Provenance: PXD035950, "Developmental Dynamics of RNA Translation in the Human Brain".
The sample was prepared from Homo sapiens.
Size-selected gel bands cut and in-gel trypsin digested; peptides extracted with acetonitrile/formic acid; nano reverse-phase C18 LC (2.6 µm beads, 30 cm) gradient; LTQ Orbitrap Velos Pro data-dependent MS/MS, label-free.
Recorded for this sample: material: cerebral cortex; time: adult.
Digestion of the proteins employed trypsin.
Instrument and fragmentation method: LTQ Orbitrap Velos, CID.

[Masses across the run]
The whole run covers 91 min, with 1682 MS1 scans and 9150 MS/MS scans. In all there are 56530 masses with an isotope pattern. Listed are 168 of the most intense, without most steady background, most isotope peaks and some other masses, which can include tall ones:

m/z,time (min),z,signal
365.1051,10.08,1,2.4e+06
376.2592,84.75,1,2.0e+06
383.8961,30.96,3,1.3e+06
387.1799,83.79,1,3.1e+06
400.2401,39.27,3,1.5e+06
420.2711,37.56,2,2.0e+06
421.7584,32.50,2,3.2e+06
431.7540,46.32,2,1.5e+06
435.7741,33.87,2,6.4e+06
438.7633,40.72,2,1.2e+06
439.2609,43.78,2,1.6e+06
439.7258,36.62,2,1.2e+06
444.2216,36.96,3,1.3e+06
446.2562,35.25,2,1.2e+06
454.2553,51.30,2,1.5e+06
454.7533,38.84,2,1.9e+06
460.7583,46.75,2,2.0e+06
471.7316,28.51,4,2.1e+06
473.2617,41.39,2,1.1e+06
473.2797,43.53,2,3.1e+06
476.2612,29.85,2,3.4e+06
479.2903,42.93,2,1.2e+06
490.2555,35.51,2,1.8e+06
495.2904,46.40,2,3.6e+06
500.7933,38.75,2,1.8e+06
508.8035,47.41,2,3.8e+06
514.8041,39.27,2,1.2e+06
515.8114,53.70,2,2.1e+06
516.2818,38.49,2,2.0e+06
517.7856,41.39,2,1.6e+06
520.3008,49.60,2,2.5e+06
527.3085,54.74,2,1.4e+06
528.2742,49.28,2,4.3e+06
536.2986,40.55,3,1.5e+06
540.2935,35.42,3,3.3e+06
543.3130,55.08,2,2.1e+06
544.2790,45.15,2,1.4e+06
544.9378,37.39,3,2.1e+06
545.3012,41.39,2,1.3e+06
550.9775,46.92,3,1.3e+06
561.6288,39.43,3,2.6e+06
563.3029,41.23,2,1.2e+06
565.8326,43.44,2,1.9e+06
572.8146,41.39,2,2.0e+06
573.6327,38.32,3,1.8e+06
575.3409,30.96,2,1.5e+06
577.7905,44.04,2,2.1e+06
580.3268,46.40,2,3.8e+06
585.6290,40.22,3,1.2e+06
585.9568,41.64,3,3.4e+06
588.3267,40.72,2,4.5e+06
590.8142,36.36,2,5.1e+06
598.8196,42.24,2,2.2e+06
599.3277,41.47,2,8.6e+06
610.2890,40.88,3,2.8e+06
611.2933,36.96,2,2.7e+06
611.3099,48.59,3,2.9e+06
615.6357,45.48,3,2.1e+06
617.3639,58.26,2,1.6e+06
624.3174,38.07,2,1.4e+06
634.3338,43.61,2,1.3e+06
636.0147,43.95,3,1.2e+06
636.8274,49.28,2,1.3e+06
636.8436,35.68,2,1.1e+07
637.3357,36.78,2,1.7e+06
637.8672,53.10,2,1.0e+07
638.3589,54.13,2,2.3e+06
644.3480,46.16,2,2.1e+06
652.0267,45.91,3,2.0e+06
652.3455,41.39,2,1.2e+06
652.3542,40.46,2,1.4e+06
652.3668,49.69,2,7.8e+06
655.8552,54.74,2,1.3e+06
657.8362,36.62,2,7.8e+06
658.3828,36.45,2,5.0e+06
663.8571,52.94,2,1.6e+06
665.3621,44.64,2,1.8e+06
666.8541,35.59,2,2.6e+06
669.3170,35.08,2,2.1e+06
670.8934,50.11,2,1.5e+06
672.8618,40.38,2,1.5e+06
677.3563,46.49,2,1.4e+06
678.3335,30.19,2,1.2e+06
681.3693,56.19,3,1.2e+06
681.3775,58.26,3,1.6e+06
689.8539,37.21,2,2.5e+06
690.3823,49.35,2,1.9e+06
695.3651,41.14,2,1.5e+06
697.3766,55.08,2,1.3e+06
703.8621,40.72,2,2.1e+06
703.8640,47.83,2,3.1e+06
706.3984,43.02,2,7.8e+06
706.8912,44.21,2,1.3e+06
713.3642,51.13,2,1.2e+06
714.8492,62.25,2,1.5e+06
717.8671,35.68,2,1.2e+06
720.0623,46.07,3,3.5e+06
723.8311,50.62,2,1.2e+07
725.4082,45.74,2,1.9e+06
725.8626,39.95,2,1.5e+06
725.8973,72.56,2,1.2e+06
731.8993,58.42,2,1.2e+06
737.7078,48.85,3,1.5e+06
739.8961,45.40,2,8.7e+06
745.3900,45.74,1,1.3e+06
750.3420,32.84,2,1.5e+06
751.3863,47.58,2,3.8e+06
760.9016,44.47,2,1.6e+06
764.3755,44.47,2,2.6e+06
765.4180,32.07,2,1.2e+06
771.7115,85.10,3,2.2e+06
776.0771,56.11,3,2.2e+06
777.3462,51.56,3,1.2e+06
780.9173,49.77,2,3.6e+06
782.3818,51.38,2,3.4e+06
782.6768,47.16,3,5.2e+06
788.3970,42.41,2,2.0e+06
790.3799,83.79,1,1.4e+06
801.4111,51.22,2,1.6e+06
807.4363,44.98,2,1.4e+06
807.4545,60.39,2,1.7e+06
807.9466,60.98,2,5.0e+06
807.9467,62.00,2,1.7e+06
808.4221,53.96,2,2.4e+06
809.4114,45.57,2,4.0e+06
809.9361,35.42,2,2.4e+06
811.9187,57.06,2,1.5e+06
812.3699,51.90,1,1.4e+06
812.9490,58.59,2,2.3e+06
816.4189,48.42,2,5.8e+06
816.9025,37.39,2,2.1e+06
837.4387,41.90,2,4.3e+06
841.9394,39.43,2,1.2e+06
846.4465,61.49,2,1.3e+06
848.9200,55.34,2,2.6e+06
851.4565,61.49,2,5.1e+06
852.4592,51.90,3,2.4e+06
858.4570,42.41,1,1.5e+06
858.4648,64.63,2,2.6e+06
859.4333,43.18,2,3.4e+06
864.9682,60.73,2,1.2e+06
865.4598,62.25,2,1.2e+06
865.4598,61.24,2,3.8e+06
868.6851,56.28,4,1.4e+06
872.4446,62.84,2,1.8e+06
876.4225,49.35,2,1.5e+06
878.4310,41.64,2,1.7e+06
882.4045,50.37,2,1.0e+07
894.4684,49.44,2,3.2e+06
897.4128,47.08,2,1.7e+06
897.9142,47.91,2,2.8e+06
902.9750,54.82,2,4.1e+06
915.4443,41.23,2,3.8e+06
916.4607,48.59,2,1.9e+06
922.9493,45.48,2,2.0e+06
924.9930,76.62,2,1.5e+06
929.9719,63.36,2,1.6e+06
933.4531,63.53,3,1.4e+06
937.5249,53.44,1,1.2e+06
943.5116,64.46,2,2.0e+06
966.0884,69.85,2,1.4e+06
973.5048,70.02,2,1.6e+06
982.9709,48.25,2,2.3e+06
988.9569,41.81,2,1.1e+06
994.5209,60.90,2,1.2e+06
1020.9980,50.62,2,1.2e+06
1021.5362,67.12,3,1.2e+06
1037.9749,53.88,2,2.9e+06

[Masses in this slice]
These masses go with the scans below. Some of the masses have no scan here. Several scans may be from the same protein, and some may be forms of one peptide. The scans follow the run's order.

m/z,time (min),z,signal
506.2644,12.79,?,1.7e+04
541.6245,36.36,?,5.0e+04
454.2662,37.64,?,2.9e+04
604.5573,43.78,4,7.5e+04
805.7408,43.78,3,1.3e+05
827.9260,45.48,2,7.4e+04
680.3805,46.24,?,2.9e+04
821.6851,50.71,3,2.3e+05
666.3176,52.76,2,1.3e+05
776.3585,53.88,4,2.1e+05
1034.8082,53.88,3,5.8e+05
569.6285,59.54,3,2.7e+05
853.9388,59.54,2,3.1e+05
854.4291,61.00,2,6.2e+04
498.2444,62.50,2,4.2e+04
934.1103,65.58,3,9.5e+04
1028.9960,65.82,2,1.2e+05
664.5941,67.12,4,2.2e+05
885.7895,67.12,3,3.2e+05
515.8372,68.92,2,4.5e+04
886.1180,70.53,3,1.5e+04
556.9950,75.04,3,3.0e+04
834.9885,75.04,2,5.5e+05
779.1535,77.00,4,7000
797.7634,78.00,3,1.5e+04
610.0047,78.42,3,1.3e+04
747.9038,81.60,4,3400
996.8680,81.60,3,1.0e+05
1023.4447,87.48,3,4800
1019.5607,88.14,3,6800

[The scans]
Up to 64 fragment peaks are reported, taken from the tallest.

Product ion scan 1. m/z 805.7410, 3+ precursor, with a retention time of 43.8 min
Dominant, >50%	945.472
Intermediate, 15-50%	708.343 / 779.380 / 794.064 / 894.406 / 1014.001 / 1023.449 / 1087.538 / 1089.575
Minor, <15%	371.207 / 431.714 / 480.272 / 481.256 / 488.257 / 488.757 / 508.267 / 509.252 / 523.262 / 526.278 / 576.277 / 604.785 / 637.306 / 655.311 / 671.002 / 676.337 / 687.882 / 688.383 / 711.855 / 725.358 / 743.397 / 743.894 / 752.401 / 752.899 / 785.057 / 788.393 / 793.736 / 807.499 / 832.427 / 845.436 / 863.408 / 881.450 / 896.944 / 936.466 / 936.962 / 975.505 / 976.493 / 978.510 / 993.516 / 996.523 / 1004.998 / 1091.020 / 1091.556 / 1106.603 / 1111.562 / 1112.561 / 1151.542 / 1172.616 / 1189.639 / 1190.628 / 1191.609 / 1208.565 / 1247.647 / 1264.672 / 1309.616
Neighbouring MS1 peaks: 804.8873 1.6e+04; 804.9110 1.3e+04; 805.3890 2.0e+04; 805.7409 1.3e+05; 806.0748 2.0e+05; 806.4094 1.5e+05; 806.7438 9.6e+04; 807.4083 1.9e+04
Suggested sequence: QLFHPEQLITGKEDAANNYAR - confident
Source protein: Tubulin alpha-1A chain (TUBA1A, Q71U36) (or a close relative)
Marked peaks: 371.207 is b3-H2O, 431.714 is b7-H2O^2, 488.257 is b8-H2O^2, 488.757 is b8-H2O^2 M+1, 508.267 is b4-H2O, 509.252 is b4-NH3, 523.262 is y4, 526.278 is b4, 576.277 is y10^2, 604.785 is y11^2, 637.306 is y5, 655.311 is y12^2, 676.337 is y18^3, 687.882 is b12-H2O^2, 688.383 is b12-H2O^2 M+1, 708.343 is y6, 711.855 is y13^2, 725.358 is y19^3, 752.401 is b13-H2O^2, 752.899 is b13-NH3^2, 779.380 is y7, 832.427 is y15^2, 845.436 is b15-H2O^2, 863.408 is b7-NH3, 881.450 is b16-NH3^2, 894.406 is y8, 896.944 is y16^2, 936.466 is y17-H2O^2, 936.962 is y17-NH3^2, 945.472 is y17^2, 975.505 is b8-H2O, 976.493 is b8-NH3, 993.516 is b8, 1004.998 is y18-H2O^2, 1014.001 is y18^2, 1023.449 is y9, 1087.538 is y19^2, 1089.575 is b9-NH3, 1106.603 is b9, 1151.542 is y10, 1189.639 is b10-H2O, 1190.628 is b10-NH3, 1208.565 is y11, 1247.647 is b11-NH3, 1264.672 is b11, 1309.616 is y12

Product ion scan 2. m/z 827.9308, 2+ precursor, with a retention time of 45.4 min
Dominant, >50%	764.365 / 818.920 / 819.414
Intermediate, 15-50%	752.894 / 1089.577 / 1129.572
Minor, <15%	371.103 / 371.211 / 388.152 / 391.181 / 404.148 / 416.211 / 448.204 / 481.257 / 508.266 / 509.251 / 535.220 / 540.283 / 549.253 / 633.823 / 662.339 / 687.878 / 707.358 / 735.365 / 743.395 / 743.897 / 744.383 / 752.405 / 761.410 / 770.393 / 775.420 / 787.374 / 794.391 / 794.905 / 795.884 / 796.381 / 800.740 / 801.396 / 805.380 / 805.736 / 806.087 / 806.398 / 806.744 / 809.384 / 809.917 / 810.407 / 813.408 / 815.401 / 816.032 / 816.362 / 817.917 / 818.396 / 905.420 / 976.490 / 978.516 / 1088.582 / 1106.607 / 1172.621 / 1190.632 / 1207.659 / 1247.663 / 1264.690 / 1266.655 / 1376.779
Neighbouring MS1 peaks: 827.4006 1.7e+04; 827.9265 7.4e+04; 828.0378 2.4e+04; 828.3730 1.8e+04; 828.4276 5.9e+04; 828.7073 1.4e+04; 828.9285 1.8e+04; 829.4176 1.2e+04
Relative to scan 1, this peptide measures about 760.35 Da lighter. Shared peaks include scan 1's b9 and b11. Moved by the same mass, divided by the ion's charge: that scan's y10 to 391.181 (y3 here), y11 to 448.204 (y4 here), y12 to 549.253 (y5 here), y18^2 to 633.823 (y11^2 here), y19^2 to 707.358 (y12^2 here).
Suggested sequence: QLFHPEQLITGKED - likely / QIFHPEQLITGKED - unlikely
Source protein: Tubulin alpha-1A chain (TUBA1A, Q71U36) (or a close relative)
Marked peaks, assuming the first: 371.211 is b3-H2O, 391.181 is y3, 448.204 is y4, 508.266 is b4-H2O, 509.251 is b4-NH3, 549.253 is y5, 633.823 is y11^2, 662.339 is y6, 687.878 is b12-H2O^2, 707.358 is y12^2, 752.405 is b13-H2O^2, 752.894 is b13-NH3^2, 761.410 is b13^2, 775.420 is y7, 818.920 is prec-H2O^2, 819.414 is prec-NH3^2, 976.490 is b8-NH3, 1088.582 is b9-H2O, 1089.577 is b9-NH3, 1106.607 is b9, 1129.572 is y10, 1190.632 is b10-NH3, 1207.659 is b10, 1247.663 is b11-NH3, 1264.690 is b11, 1266.655 is y11

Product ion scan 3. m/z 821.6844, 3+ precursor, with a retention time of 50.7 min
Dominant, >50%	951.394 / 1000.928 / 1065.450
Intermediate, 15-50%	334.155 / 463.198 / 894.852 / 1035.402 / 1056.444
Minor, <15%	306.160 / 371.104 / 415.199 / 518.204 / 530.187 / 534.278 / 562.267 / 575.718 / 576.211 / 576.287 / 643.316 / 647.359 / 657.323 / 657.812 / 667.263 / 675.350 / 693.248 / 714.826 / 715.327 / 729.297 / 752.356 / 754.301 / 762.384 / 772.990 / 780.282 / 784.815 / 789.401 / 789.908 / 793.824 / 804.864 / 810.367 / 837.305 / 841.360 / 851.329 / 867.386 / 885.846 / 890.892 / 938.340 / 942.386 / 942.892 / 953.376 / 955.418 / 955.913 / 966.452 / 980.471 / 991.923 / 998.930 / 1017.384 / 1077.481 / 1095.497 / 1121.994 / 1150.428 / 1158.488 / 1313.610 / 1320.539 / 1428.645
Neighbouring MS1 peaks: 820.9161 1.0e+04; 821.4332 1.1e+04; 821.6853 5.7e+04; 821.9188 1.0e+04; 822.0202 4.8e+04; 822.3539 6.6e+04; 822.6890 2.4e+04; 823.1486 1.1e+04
Suggested sequence: FWEVISDEHGIDPTGSYHGDSD - confident
Source protein: Tubulin beta-2A chain (TUBB2A, Q13885) (or a close relative)
Marked peaks: 306.160 is a2, 334.155 is b2, 415.199 is int. WEV, 463.198 is b3, 518.204 is y10^2, 530.187 is y5, 562.267 is b4, 575.718 is y11^2, 647.359 is a5, 675.350 is b5, 693.248 is y6, 714.826 is b12^2, 715.327 is b12^2 M+1, 729.297 is y14^2, 762.384 is b6, 780.282 is y7, 784.815 is y15-H2O^2, 793.824 is y15^2, 804.864 is b14-H2O^2, 837.305 is y8, 851.329 is y16^2, 885.846 is y17-H2O^2, 894.852 is y17^2, 942.386 is y18-H2O^2, 942.892 is y18-H2O^2 M+1, 951.394 is y18^2, 991.923 is y19-H2O^2, 1000.928 is y19^2, 1017.384 is y10-H2O, 1035.402 is y10, 1056.444 is y20-H2O^2, 1065.450 is y20^2, 1121.994 is b20^2, 1150.428 is y11, 1158.488 is y21^2, 1313.610 is b11, 1320.539 is y13, 1428.645 is b12

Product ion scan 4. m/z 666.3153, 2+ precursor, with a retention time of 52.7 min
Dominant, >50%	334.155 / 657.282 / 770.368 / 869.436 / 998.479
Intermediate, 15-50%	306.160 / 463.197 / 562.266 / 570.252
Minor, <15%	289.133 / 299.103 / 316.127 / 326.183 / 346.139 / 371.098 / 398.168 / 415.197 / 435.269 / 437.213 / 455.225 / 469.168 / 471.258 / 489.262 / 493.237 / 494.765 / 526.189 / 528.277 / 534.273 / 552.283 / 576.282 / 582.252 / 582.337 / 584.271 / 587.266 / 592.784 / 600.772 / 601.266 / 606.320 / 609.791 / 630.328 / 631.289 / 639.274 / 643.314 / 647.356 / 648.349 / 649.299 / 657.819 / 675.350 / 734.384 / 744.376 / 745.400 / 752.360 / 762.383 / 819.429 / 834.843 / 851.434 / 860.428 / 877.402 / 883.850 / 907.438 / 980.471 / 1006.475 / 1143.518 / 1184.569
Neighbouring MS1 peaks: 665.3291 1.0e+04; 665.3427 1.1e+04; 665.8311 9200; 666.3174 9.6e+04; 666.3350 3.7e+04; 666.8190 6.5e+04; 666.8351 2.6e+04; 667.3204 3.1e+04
Compared with scan 3, this peptide measures about 1131.42 Da lighter. The peaks in common include that scan's b2, b3, b4, b5 and b6. Shifted by that mass, divided by the ion's charge: that scan's y21^2 to 592.784 (y10^2 here).
Suggested sequence: FWEVISDEHGI - confident
Source protein: Tubulin beta-2A chain (TUBB2A, Q13885) (or a close relative)
Marked peaks: 306.160 is a2, 316.127 is int. WE, 326.183 is y3, 334.155 is b2, 415.197 is int. WEV, 437.213 is y4-H2O, 455.225 is y4, 463.197 is b3, 469.168 is int. SDEH, 534.273 is a4, 562.266 is b4, 570.252 is y5, 592.784 is y10^2, 600.772 is b10^2, 639.274 is y6-H2O, 647.356 is a5, 657.282 is y6, 675.350 is b5, 734.384 is a6, 744.376 is b6-H2O, 752.360 is y7-H2O, 762.383 is b6, 770.368 is y7, 869.436 is y8, 877.402 is b7, 980.471 is y9-H2O, 998.479 is y9, 1143.518 is b9

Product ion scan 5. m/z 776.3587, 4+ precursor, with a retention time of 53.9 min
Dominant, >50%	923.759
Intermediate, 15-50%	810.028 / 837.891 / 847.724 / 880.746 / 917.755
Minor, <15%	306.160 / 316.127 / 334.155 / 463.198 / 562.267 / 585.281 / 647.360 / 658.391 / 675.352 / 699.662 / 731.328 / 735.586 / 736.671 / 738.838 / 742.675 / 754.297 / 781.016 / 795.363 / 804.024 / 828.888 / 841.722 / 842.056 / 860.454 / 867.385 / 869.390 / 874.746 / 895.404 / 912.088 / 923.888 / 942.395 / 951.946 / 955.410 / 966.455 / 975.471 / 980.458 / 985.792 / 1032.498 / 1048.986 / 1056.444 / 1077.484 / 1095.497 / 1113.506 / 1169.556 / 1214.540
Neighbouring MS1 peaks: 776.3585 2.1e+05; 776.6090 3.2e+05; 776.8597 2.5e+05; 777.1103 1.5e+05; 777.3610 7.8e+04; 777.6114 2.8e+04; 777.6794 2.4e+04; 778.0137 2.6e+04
Compared with scan 3, the neutral mass is about 639.37 Da heavier. Shared peaks include scan 3's b2, b3, b4 and b5. Shifted by that mass, divided by the ion's charge: that scan's y5 to 1169.556 (y10 here), y10^2 to 837.891 (y15^2 here), y11^2 to 895.404 (y16^2 here), y14^2 to 1048.986 (y19^2 here), y15^2 to 1113.506 (y20^2 here).
Suggested sequence: FWEVISDEHGIDPTGSYHGDSDLQLER - confident
Source protein: Tubulin beta-2A chain (TUBB2A, Q13885) (or a close relative)
Marked peaks: 306.160 is a2, 334.155 is b2, 463.198 is b3, 562.267 is b4, 585.281 is y10^2, 647.360 is a5, 658.391 is y5, 675.352 is b5, 699.662 is y19^3, 738.838 is y13^2, 742.675 is y20^3, 781.016 is y21^3, 810.028 is y22^3, 828.888 is y15-H2O^2, 837.891 is y15^2, 847.724 is y23^3, 860.454 is y7, 880.746 is y24^3, 895.404 is y16^2, 923.759 is y25^3, 951.946 is y17^2, 975.471 is y8, 980.458 is y18^2, 985.792 is y26^3, 1032.498 is y9, 1048.986 is y19^2, 1113.506 is y20^2, 1169.556 is y10, 1214.540 is y22^2

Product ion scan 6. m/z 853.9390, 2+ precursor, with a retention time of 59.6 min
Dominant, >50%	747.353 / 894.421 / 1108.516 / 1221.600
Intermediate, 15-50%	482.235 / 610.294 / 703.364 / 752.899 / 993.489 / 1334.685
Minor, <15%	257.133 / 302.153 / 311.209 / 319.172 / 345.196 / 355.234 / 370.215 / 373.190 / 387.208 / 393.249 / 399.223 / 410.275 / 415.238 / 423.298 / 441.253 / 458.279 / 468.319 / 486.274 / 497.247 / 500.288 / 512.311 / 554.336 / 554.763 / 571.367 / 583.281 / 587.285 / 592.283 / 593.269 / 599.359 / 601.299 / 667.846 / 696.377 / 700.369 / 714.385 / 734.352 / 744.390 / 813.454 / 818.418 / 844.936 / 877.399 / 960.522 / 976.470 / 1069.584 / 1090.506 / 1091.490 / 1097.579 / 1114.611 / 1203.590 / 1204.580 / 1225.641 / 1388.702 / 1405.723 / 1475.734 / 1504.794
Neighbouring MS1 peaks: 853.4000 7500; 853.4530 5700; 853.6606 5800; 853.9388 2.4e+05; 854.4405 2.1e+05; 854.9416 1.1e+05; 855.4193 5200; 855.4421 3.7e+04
Suggested sequence: AMVALIDVFHQYSGR - confident
Source protein: Protein S100-B (S100B, P04271)
Marked peaks: 302.153 is b3, 319.172 is y3, 345.196 is a4, 373.190 is b4, 415.238 is int. MVAL, 458.279 is a5, 482.235 is y4, 486.274 is b5, 497.247 is y8^2, 554.763 is y9^2, 571.367 is a6, 592.283 is y5-H2O, 593.269 is y5-NH3, 599.359 is b6, 610.294 is y5, 667.846 is y11^2, 696.377 is b7-H2O, 703.364 is y12^2, 714.385 is b7, 744.390 is y13-NH3^2, 747.353 is y6, 752.899 is y13^2, 813.454 is b8, 818.418 is y14^2, 844.936 is prec-H2O^2, 877.399 is y7-NH3, 894.421 is y7, 960.522 is b9, 976.470 is y8-NH3, 993.489 is y8, 1069.584 is a10, 1090.506 is y9-H2O, 1091.490 is y9-NH3, 1097.579 is b10, 1108.516 is y9, 1203.590 is y10-H2O, 1204.580 is y10-NH3, 1221.600 is y10, 1225.641 is b11, 1334.685 is y11, 1388.702 is b12, 1405.723 is y12, 1475.734 is b13, 1504.794 is y13

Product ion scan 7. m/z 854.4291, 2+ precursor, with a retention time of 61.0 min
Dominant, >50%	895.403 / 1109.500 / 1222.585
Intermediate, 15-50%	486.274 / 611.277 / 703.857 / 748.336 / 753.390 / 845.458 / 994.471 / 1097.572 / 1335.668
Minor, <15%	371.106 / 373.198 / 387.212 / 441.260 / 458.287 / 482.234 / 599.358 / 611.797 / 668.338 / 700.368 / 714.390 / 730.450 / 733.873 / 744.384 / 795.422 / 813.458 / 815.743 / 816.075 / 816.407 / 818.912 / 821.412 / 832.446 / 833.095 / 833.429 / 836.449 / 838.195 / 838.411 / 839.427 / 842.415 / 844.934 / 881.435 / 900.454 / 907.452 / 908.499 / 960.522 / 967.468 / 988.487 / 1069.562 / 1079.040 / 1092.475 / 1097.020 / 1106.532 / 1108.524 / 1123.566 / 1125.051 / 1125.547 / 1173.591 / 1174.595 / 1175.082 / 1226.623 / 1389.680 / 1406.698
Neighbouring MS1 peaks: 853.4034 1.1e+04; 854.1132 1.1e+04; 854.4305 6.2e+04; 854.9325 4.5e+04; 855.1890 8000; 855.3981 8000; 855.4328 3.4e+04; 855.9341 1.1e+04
Relative to scan 6, the neutral mass is about 0.98 Da heavier. Recurring here: that scan's b5, b6, b7, b8, b9, b10 and y4. Shifted by that mass: that scan's b11 to 1226.623, b12 to 1389.680, y5 to 611.277, y6 to 748.336, y7 to 895.403.
Suggested sequence: AMVALIDVFHQ[Deamidated]YSGR - confident
Source protein: Protein S100-B (S100B, P04271)
Marked peaks: 482.234 is y4, 486.274 is b5, 599.358 is b6, 611.277 is y5, 611.797 is y10^2, 668.338 is y11^2, 703.857 is y12^2, 714.390 is b7, 744.384 is y13-H2O^2, 748.336 is y6, 753.390 is y13^2, 813.458 is b8, 818.912 is y14^2, 895.403 is y7, 960.522 is b9, 994.471 is y8, 1092.475 is y9-NH3, 1097.572 is b10, 1109.500 is y9, 1222.585 is y10, 1226.623 is b11, 1335.668 is y11, 1389.680 is b12, 1406.698 is y12

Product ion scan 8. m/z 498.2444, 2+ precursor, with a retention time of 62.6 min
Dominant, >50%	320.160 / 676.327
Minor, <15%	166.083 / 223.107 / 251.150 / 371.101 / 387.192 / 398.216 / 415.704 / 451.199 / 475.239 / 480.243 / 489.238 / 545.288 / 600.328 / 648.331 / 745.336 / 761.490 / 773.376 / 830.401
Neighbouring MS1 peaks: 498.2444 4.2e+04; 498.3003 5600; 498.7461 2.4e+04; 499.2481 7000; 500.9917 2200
Suggested sequence: LHFFMPGF - confident
Source protein: Tubulin beta-2A chain (TUBB2A, Q13885) (or a close relative)
Marked peaks: 166.083 is y1, 223.107 is y2, 251.150 is b2, 320.160 is y3, 387.192 is b6^2, 398.216 is b3, 415.704 is b7^2, 451.199 is y4, 489.238 is prec-H2O^2, 545.288 is b4, 648.331 is a5, 676.327 is b5, 745.336 is y6, 773.376 is b6, 830.401 is b7

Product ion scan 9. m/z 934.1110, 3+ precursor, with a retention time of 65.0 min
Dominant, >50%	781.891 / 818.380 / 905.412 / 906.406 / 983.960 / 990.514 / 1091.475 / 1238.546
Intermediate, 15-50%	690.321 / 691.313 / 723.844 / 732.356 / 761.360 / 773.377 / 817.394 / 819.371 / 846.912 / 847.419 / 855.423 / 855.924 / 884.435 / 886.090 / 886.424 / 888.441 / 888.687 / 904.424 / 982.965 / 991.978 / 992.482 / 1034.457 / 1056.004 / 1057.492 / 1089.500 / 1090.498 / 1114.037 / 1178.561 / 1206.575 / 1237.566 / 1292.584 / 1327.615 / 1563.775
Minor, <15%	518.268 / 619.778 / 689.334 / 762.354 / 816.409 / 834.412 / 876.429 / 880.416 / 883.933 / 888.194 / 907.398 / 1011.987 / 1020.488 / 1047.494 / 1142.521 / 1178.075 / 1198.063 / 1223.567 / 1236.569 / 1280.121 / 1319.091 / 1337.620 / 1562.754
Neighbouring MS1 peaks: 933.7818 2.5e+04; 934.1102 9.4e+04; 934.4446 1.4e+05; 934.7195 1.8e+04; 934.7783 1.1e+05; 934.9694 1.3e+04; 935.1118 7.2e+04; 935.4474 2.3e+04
Suggested sequence: SGPFGQIFRPDNFVFGQ[Deamidated]SGAGN[Deamidated]NWAK - likely / SGPFGQIFRPDNFVFGQ[Deamidated]SGAGNN[Deamidated]WAK - unlikely
Source protein: Tubulin beta-2A chain (TUBB2A, Q13885) (or a close relative)
Marked peaks, assuming the first: 518.268 is y4, 619.778 is y12^2, 690.321 is y6, 723.844 is b13-NH3^2, 732.356 is b13^2, 761.360 is y7, 773.377 is b14-NH3^2, 781.891 is b14^2, 816.409 is b8-H2O, 817.394 is b8-NH3, 818.380 is y8, 834.412 is b8, 846.912 is b15-NH3^2, 847.419 is b15-NH3^2 M+1, 855.423 is b15^2, 855.924 is b15^2 M+1, 883.933 is b16^2, 884.435 is b16^2 M+1, 886.090 is y24^3, 886.424 is y24^3 M+1, 905.412 is y9, 982.965 is b18-H2O^2, 983.960 is y18^2, 990.514 is b9, 991.978 is b18^2, 992.482 is b18^2 M+1, 1011.987 is b19-NH3^2, 1020.488 is b19^2, 1034.457 is y10, 1047.494 is b20-NH3^2, 1056.004 is b20^2, 1057.492 is y19^2, 1091.475 is y11, 1114.037 is y20^2, 1178.075 is y21^2, 1198.063 is y22-NH3^2, 1206.575 is y22^2, 1238.546 is y12, 1280.121 is y23^2, 1319.091 is b25-NH3^2, 1327.615 is b25^2, 1337.620 is y13, 1562.754 is b14

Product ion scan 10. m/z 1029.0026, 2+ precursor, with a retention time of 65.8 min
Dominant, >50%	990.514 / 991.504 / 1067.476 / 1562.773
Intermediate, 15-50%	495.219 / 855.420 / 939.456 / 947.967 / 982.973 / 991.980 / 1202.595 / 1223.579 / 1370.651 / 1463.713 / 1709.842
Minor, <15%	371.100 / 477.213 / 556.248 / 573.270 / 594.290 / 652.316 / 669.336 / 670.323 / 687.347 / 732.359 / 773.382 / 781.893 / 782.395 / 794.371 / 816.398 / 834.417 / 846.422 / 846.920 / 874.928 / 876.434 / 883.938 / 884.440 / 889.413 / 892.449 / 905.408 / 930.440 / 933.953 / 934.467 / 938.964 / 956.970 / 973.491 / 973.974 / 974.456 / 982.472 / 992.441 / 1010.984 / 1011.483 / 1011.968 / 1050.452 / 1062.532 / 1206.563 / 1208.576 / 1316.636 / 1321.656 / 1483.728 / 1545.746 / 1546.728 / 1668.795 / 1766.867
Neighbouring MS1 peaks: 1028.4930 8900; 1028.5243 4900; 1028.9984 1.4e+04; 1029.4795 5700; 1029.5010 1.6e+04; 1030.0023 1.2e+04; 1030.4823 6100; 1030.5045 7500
Suggested sequence: SGPFGQIFRPDNFVFGQSG - confident
Source protein: Tubulin beta-2A chain (TUBB2A, Q13885) (or a close relative)
Marked peaks: 477.213 is y5-H2O, 495.219 is y5, 556.248 is b6-H2O, 573.270 is int. PDNFV, 594.290 is y6, 669.336 is b7-H2O, 670.323 is b7-NH3, 687.347 is b7, 732.359 is b13^2, 773.382 is b14-NH3^2, 781.893 is b14^2, 782.395 is b14^2 M+1, 816.398 is b8-H2O, 834.417 is b8, 846.422 is b15-H2O^2, 846.920 is b15-NH3^2, 855.420 is b15^2, 874.928 is b16-H2O^2, 883.938 is b16^2, 884.440 is b16^2 M+1, 938.964 is b17-H2O^2, 939.456 is b17-NH3^2, 947.967 is b17^2, 956.970 is y17^2, 973.491 is b9-NH3, 982.472 is b18-H2O^2, 982.973 is b18-NH3^2, 990.514 is b9, 1050.452 is y10-NH3, 1067.476 is y10, 1202.595 is b11, 1206.563 is y11-NH3, 1223.579 is y11, 1316.636 is b12, 1370.651 is y12, 1463.713 is b13, 1483.728 is y13, 1545.746 is b14-NH3, 1562.773 is b14, 1668.795 is y15, 1709.842 is b15, 1766.867 is b16

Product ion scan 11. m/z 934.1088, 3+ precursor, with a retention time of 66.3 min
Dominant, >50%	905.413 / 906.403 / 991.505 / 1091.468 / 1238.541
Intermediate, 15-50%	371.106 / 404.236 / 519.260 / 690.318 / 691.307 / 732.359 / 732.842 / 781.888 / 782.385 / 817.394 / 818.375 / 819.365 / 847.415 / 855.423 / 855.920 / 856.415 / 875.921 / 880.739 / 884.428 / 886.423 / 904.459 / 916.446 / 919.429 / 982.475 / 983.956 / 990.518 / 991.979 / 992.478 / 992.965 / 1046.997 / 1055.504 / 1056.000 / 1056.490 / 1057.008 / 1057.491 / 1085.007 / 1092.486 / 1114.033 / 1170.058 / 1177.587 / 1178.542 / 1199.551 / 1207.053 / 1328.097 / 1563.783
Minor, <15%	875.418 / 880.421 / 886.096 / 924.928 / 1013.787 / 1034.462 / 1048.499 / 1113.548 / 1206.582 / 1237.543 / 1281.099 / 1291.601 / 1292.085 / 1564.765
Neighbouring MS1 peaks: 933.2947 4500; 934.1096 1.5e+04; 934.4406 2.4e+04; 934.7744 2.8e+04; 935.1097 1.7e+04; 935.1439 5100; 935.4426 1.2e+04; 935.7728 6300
Relative to scan 10, the neutral mass is about 743.31 Da heavier. The peaks in common include scan 10's b9, b13^2, b14^2 and b15^2. Shifted by that mass: that scan's y5 to 1238.541 (y12 here).
Suggested sequence: SGPFGQIFRPDNFVFGQSGAGN[Deamidated]N[Deamidated]WAK - possible / SGPFGQIFRPDNFVFGQ[Deamidated]SGAGNN[Deamidated]WAK - unlikely / SGPFGQIFRPDNFVFGQ[Deamidated]SGAGN[Deamidated]NWAK - unlikely
Source protein: Tubulin beta-2A chain (TUBB2A, Q13885) (or a close relative)
Marked peaks, assuming the first: 404.236 is y3, 519.260 is y4, 691.307 is y6, 732.359 is b13^2, 781.888 is b14^2, 817.394 is b8-NH3, 819.365 is y8, 855.423 is b15^2, 855.920 is b15^2 M+1, 856.415 is b15^2 M+2, 875.418 is b16-NH3^2, 875.921 is b16-NH3^2 M+1, 886.096 is y24^3, 906.403 is y9, 982.475 is b18-H2O^2, 983.956 is y18^2, 990.518 is b9, 1034.462 is y10, 1046.997 is b20-NH3^2, 1048.499 is y19-H2O^2, 1055.504 is b20^2, 1056.000 is b20^2 M+1, 1057.491 is y19^2, 1091.468 is y11, 1114.033 is y20^2, 1206.582 is y22^2, 1238.541 is y12, 1292.085 is b24^2

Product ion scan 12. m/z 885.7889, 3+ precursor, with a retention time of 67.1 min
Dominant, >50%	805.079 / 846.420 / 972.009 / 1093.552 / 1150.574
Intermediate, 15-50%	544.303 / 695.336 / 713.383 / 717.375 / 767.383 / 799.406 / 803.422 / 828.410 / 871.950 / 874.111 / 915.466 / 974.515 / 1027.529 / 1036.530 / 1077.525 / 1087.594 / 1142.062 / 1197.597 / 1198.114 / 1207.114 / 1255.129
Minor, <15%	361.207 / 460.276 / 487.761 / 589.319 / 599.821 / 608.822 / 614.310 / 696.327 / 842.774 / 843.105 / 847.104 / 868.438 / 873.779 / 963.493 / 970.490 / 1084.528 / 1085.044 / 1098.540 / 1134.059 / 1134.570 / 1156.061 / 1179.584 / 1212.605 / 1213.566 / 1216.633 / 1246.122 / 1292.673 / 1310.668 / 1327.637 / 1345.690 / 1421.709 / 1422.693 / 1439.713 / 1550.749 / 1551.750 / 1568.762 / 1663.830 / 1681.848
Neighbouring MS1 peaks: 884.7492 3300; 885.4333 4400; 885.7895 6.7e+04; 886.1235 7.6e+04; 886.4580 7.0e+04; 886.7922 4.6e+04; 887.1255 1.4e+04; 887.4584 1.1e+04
Suggested sequence: ELINNELSHFLEEIKEQEVVDK - confident
Source protein: Protein S100-B (S100B, P04271)
Marked peaks: 361.207 is y3, 460.276 is y4, 487.761 is y8^2, 544.303 is y9^2, 589.319 is y5, 599.821 is y10-H2O^2, 608.822 is y10^2, 695.336 is b6-H2O, 696.327 is b6-NH3, 717.375 is y6, 767.383 is y19^3, 803.422 is y13^2, 805.079 is y20^3, 828.410 is y7-H2O, 842.774 is y21^3, 843.105 is y21^3 M+1, 846.420 is y7, 871.950 is y14^2, 915.466 is y15^2, 963.493 is y16-NH3^2, 972.009 is y16^2, 974.515 is y8, 1027.529 is y17-H2O^2, 1036.530 is y17^2, 1085.044 is y18-NH3^2, 1087.594 is y9, 1093.552 is y18^2, 1098.540 is b18^2, 1142.062 is y19-NH3^2, 1150.574 is y19^2, 1179.584 is b10-H2O, 1197.597 is b10, 1198.114 is y20-H2O^2, 1207.114 is y20^2, 1216.633 is y10, 1246.122 is b21-H2O^2, 1255.129 is b21^2, 1292.673 is b11-H2O, 1310.668 is b11, 1345.690 is y11, 1421.709 is b12-H2O, 1422.693 is b12-NH3, 1439.713 is b12, 1550.749 is b13-H2O, 1551.750 is b13-H2O M+1, 1568.762 is b13, 1663.830 is b14-H2O, 1681.848 is b14

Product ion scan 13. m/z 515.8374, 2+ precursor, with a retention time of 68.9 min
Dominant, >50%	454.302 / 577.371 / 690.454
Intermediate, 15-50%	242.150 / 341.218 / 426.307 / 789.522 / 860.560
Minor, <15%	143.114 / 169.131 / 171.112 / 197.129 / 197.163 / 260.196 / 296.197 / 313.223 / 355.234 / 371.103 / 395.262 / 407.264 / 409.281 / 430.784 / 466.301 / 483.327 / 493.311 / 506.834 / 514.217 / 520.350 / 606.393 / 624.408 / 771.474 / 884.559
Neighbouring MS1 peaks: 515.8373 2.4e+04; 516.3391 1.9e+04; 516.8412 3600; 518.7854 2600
Suggested sequence: GLAVLGIFLK - confident
Source protein: Carbonic anhydrase 2 (CA2, P00918) (or a close relative)
Marked peaks: 171.112 is b2, 242.150 is b3, 260.196 is y2, 313.223 is a4, 341.218 is b4, 395.262 is y7^2, 407.264 is y3, 426.307 is a5, 430.784 is y8^2, 454.302 is b5, 493.311 is b6-H2O, 506.834 is prec-H2O^2, 520.350 is y4, 577.371 is y5, 606.393 is b7-H2O, 624.408 is b7, 690.454 is y6, 771.474 is b8, 789.522 is y7, 860.560 is y8, 884.559 is b9

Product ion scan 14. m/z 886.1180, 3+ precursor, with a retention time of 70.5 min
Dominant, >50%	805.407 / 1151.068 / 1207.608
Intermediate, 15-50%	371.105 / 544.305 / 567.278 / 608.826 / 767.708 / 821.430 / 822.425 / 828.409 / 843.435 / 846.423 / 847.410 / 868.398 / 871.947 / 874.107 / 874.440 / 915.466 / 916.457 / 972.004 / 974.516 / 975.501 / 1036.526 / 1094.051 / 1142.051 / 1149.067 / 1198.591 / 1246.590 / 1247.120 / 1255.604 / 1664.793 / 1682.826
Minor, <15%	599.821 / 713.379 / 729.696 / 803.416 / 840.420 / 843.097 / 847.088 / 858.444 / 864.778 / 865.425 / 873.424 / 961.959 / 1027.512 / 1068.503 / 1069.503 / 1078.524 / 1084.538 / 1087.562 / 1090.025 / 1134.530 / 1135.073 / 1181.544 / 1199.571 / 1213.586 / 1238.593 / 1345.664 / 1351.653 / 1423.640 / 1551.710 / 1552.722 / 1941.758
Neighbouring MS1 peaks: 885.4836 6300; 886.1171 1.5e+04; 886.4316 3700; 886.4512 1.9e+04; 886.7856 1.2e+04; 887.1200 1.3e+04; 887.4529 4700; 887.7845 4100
Relative to scan 12, the neutral mass is about 0.99 Da heavier. Shared peaks include that scan's y9^2, y10^2, y11, y13^2, y14^2, y15^2, y16^2 and y17^2. Moved by the same mass, divided by the ion's charge: that scan's b10 to 1198.591, b14 to 1682.826, b21^2 to 1255.604, y18^2 to 1094.051, y19^2 to 1151.068.
Suggested sequence: ELINN[Deamidated]ELSHFLEEIKEQEVVDK - probable
Source protein: Protein S100-B (S100B, P04271)
Marked peaks: 544.305 is y9^2, 567.278 is b5-H2O, 599.821 is y10-H2O^2, 608.826 is y10^2, 767.708 is y19^3, 803.416 is y13^2, 805.407 is y20^3, 828.409 is y7-H2O, 843.097 is y21^3, 843.435 is y21^3 M+1, 846.423 is y7, 871.947 is y14^2, 915.466 is y15^2, 961.959 is b16-NH3^2, 972.004 is y16^2, 974.516 is y8, 1027.512 is y17-H2O^2, 1036.526 is y17^2, 1090.025 is b18-H2O^2, 1094.051 is y18^2, 1142.051 is y19-H2O^2, 1151.068 is y19^2, 1181.544 is b10-NH3, 1198.591 is b10, 1207.608 is y20^2, 1246.590 is b21-H2O^2, 1247.120 is b21-NH3^2, 1255.604 is b21^2, 1345.664 is y11, 1551.710 is b13-H2O, 1552.722 is b13-NH3, 1664.793 is b14-H2O, 1682.826 is b14

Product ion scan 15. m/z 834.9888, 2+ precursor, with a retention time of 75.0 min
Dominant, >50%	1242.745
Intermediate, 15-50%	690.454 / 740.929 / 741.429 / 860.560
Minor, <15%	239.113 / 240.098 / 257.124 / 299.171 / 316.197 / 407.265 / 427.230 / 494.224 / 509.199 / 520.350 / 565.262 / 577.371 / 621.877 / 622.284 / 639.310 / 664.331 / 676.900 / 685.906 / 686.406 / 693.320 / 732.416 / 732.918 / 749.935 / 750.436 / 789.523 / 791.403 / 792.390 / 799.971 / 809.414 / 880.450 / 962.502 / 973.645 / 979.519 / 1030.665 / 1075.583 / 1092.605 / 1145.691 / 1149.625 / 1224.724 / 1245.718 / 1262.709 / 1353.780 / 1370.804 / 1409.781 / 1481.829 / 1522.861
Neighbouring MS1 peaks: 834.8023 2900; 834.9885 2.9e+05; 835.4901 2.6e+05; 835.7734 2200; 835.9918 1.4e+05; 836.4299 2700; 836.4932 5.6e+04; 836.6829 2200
Against scan 13, the neutral mass is about 638.30 Da heavier. Recurring here: scan 13's y3, y4, y5, y6, y7 and y8. Shifted by that mass: scan 13's b2 to 809.414 (b8 here), b3 to 880.450 (b9 here), b4 to 979.519 (b10 here), b5 to 1092.605 (b11 here), b7 to 1262.709 (b13 here).
Suggested sequence: AVQQPDGLAVLGIFLK - confident
Source protein: Carbonic anhydrase 2 (CA2, P00918)
Marked peaks: 257.124 is int. QQ, 299.171 is b3, 407.265 is y3, 427.230 is b4, 520.350 is y4, 577.371 is y5, 621.877 is y12^2, 622.284 is b6-NH3, 639.310 is b6, 676.900 is y13-H2O^2, 685.906 is y13^2, 686.406 is y13^2 M+1, 690.454 is y6, 740.929 is y14-H2O^2, 741.429 is y14-NH3^2, 749.935 is y14^2, 750.436 is y14^2 M+1, 789.523 is y7, 791.403 is b8-H2O, 792.390 is b8-NH3, 809.414 is b8, 860.560 is y8, 880.450 is b9, 962.502 is b10-NH3, 973.645 is y9, 979.519 is b10, 1030.665 is y10, 1075.583 is b11-NH3, 1092.605 is b11, 1145.691 is y11, 1149.625 is b12, 1224.724 is y12-H2O, 1242.745 is y12, 1262.709 is b13, 1353.780 is y13-NH3, 1370.804 is y13, 1409.781 is b14, 1481.829 is y14-NH3, 1522.861 is b15

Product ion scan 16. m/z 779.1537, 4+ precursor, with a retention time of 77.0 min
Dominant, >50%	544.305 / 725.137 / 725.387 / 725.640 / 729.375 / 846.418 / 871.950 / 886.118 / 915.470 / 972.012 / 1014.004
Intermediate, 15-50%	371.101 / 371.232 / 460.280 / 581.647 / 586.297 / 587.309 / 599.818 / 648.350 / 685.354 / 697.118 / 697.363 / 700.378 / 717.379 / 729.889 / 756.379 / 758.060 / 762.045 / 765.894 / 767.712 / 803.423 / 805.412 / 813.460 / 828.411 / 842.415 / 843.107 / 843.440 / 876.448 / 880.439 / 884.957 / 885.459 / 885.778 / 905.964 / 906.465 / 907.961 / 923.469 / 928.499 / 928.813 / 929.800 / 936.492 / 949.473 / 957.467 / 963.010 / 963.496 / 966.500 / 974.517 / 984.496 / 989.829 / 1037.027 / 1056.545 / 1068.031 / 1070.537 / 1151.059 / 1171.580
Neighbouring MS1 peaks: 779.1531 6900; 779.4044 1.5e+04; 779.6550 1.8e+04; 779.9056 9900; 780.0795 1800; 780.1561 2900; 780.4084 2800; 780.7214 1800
Against scan 14, this peptide measures about 457.25 Da heavier. Shared peaks include that scan's y13^2, y14^2, y15^2, y16^2, y19^2, y19^3, y20^3 and y21^3.
Suggested sequence: SELKELIN[Deamidated]NELSHFLEEIKEQEVVDK - probable
Source protein: Protein S100-B (S100B, P04271)
Marked peaks: 371.232 is int. ELK, 460.280 is y4, 544.305 is y9^2, 581.647 is y14^3, 586.297 is b10^2, 587.309 is b5, 599.818 is y10-H2O^2, 648.350 is y16^3, 700.378 is b6, 717.379 is y6, 725.137 is y24^4, 725.387 is y24^4 M+1, 725.640 is y24^4 M+2, 729.375 is y18^3, 729.889 is y12^2, 767.712 is y19^3, 803.423 is y13^2, 805.412 is y20^3, 813.460 is b7, 828.411 is b14^2, 842.415 is b21^3, 843.107 is y21^3, 843.440 is y21^3 M+1, 846.418 is y7, 871.950 is y14^2, 876.448 is b15-NH3^2, 884.957 is b15^2, 885.459 is b22^3, 886.118 is y22^3, 906.465 is y15-H2O^2, 915.470 is y15^2, 928.499 is b8, 928.813 is y23^3, 949.473 is b16^2, 963.010 is y16-H2O^2, 963.496 is y16-NH3^2, 966.500 is y24^3, 972.012 is y16^2, 974.517 is y8, 989.829 is b25^3, 1014.004 is b17^2, 1070.537 is b18^2, 1151.059 is y19^2, 1171.580 is b10

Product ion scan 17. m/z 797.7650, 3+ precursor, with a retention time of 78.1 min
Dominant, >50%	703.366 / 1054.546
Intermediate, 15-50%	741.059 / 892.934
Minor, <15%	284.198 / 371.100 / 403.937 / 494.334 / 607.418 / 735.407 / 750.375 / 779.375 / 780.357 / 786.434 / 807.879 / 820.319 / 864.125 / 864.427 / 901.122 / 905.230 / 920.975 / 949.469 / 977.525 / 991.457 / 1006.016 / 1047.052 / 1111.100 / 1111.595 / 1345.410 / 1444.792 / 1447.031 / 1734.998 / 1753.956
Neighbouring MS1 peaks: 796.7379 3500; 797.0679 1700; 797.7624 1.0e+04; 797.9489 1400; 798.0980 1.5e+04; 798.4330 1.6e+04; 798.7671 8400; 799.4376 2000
Suggested sequence: GLIPLLGIDVWEHAYYLQYK - confident
Source protein: Superoxide dismutase [Mn], mitochondrial (SOD2, P04179)
Marked peaks: 284.198 is b3, 494.334 is b5, 607.418 is b6, 703.366 is y17^3, 741.059 is y18^3, 750.375 is y11^2, 807.879 is y12^2, 864.427 is y13^2, 892.934 is y14^2, 920.975 is b16^2, 949.469 is y15^2, 977.525 is b17^2, 1006.016 is y16^2, 1054.546 is y17^2, 1111.100 is y18^2, 1111.595 is y18^2 M+1

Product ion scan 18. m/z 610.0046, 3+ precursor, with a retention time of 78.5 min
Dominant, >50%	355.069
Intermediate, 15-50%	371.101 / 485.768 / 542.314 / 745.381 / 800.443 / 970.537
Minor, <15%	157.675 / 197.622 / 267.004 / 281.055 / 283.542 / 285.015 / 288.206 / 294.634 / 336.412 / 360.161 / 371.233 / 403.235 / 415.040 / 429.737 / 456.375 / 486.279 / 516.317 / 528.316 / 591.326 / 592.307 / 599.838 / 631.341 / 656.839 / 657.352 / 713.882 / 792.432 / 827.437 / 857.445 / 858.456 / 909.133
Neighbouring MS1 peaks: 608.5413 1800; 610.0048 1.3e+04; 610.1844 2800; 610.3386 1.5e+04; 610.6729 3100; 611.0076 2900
Suggested sequence: DIFRPLDILNDLDLR - confident
Source protein: Leucine-rich repeat LGI family member 3 (LGI3, Q8N145)
Marked peaks: 288.206 is y2, 403.235 is y3, 429.737 is y7^2, 485.768 is b8^2, 486.279 is y8^2, 516.317 is y4, 542.314 is b9^2, 591.326 is y10-H2O^2, 631.341 is y5, 656.839 is b11^2, 745.381 is y6, 800.443 is y13^2, 827.437 is b14^2, 857.445 is b7, 858.456 is y7, 970.537 is b8

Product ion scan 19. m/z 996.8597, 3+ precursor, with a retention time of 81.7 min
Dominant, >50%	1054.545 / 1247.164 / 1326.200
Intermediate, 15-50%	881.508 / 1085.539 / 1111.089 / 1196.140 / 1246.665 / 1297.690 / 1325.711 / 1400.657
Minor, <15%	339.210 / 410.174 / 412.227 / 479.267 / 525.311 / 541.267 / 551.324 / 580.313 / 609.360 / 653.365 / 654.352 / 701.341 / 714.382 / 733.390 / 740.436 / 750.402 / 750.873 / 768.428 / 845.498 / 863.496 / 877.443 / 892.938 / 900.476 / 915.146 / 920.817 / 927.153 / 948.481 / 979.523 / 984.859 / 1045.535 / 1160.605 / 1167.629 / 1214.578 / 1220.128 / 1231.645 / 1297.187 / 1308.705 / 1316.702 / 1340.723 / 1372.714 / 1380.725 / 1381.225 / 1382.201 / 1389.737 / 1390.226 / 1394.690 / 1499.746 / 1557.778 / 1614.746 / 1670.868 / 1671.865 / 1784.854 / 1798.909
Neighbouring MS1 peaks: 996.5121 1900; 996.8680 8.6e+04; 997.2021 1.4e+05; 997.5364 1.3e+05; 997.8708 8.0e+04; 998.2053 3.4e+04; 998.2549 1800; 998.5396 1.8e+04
Relative to scan 17, this peptide measures about 597.28 Da heavier. Shared peaks include scan 17's y14^2, y17^2 and y18^2.
Suggested sequence: PLQGTTGLIPLLGIDVWEHAYYLQYK - probable
Source protein: Superoxide dismutase [Mn], mitochondrial (SOD2, P04179)
Marked peaks: 479.267 is b5-H2O, 551.324 is y4, 580.313 is b6-H2O, 609.360 is int. PLLGID, 714.382 is y5, 768.428 is b8, 863.496 is b9-H2O, 877.443 is y6, 881.508 is b9, 892.938 is y14^2, 948.481 is y7, 1045.535 is y17-H2O^2, 1054.545 is y17^2, 1085.539 is y8, 1111.089 is y18^2, 1167.629 is y19^2, 1196.140 is y20^2, 1214.578 is y9, 1246.665 is y21^2, 1247.164 is y21^2 M+1, 1297.187 is y22^2, 1297.690 is y22^2 M+1, 1316.702 is y23-H2O^2, 1325.711 is y23^2, 1380.725 is y24-H2O^2, 1381.225 is y24-NH3^2, 1389.737 is y24^2, 1400.657 is y10, 1499.746 is y11, 1614.746 is y12, 1784.854 is y14

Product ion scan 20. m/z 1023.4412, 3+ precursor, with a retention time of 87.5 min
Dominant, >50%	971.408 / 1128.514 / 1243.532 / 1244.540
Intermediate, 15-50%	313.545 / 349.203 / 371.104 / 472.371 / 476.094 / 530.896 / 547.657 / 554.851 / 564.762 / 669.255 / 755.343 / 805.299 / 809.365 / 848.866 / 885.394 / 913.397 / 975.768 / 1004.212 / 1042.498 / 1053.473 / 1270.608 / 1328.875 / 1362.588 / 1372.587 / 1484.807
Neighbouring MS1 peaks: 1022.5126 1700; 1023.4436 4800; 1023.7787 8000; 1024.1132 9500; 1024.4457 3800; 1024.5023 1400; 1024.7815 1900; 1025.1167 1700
Suggested sequence: EFFGGRDPFSFDFFEDPFEDFFGNR - probable
Source protein: DnaJ homolog subfamily B member 6 (DNAJB6, O75190)
Marked peaks: 564.762 is y9^2, 755.343 is y6, 809.365 is b7, 848.866 is b14^2, 913.397 is b15^2, 1053.473 is b9, 1128.514 is y9, 1243.532 is y10, 1244.540 is y10 M+1, 1372.587 is y11

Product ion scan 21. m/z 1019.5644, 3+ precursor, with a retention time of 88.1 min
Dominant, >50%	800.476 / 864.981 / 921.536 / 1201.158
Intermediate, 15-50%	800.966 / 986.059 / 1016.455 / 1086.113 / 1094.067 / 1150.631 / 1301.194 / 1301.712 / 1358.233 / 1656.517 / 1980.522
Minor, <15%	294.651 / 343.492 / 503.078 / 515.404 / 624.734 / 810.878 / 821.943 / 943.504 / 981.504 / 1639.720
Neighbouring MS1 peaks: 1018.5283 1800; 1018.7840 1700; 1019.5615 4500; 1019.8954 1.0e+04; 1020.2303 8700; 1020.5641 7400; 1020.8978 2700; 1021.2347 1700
Suggested sequence: EVLNSITELSEIEPNVFLRPFLEVIR - probable
Source protein: Golgi-specific brefeldin A-resistance guanine nucleotide exchange factor 1 (GBF1, Q92538)
Marked peaks: 800.476 is y13^2, 864.981 is y14^2, 921.536 is y15^2, 986.059 is y16^2, 1086.113 is y18^2, 1150.631 is y19^2, 1201.158 is y20^2, 1301.194 is y22^2, 1358.233 is y23^2

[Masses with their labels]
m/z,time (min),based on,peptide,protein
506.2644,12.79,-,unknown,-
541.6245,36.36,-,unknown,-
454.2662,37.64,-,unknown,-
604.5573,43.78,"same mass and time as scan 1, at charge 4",QLFHPEQLITGKEDAANNYAR,TUBA1A (or a close relative)
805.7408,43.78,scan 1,QLFHPEQLITGKEDAANNYAR,TUBA1A (or a close relative)
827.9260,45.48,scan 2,QLFHPEQLITGKED (I or L uncertain),TUBA1A (or a close relative)
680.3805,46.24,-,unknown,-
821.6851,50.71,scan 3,FWEVISDEHGIDPTGSYHGDSD,TUBB2A (or a close relative)
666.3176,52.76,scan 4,FWEVISDEHGI,TUBB2A (or a close relative)
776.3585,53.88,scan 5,FWEVISDEHGIDPTGSYHGDSDLQLER,TUBB2A (or a close relative)
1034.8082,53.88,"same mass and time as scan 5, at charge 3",FWEVISDEHGIDPTGSYHGDSDLQLER,TUBB2A (or a close relative)
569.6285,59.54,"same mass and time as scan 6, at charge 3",AMVALIDVFHQYSGR,S100B
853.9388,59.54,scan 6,AMVALIDVFHQYSGR,S100B
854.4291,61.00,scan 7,AMVALIDVFHQ[Deamidated]YSGR,S100B
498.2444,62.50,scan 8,LHFFMPGF,TUBB2A (or a close relative)
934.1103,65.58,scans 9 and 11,SGPFGQIFRPDNFVFGQ[Deamidated]SGAGN[Deamidated]NWAK (site uncertain),TUBB2A (or a close relative)
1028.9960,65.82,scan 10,SGPFGQIFRPDNFVFGQSG,TUBB2A (or a close relative)
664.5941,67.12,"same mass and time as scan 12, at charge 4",ELINNELSHFLEEIKEQEVVDK,S100B
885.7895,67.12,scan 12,ELINNELSHFLEEIKEQEVVDK,S100B
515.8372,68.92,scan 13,GLAVLGIFLK,CA2 (or a close relative)
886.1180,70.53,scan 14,ELINN[Deamidated]ELSHFLEEIKEQEVVDK,S100B
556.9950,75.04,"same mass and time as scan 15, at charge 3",AVQQPDGLAVLGIFLK,CA2
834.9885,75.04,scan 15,AVQQPDGLAVLGIFLK,CA2
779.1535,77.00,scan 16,SELKELIN[Deamidated]NELSHFLEEIKEQEVVDK,S100B
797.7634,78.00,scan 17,GLIPLLGIDVWEHAYYLQYK,SOD2
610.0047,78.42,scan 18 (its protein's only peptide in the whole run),DIFRPLDILNDLDLR,LGI3 (rests on one peptide)
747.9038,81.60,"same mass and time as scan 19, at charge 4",PLQGTTGLIPLLGIDVWEHAYYLQYK,SOD2
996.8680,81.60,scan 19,PLQGTTGLIPLLGIDVWEHAYYLQYK,SOD2
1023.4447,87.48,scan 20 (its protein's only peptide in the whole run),EFFGGRDPFSFDFFEDPFEDFFGNR,DNAJB6 (rests on one peptide)
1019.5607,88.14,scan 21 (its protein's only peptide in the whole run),EVLNSITELSEIEPNVFLRPFLEVIR,GBF1 (rests on one peptide)

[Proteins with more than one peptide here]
- Scans 1 and 2: 2 peptides of Tubulin alpha-1A chain (TUBA1A, Q71U36). These scans cover residues 85-105 of its 451 residues. Each could also come from a close relative.
- Scans 3, 4, 5, 8, 9, 10 and 11: 6 peptides of Tubulin beta-2A chain (TUBB2A, Q13885). These scans cover residues 20-46, 78-103 and 263-270 of its 445 residues. Each could also come from a close relative.
- Scans 6, 7, 12, 14 and 16: 3 peptides of Protein S100-B (S100B, P04271). These scans cover residues 7-21 and 31-56 of its 92 residues.
- Scans 13 and 15: 2 peptides of Carbonic anhydrase 2 (CA2, P00918). These scans cover residues 133-148 of its 260 residues. 1 of the peptides could also come from a close relative.
- Scans 17 and 19: 2 peptides of Superoxide dismutase [Mn], mitochondrial (SOD2, P04179). These scans cover residues 169-194 of its 222 residues.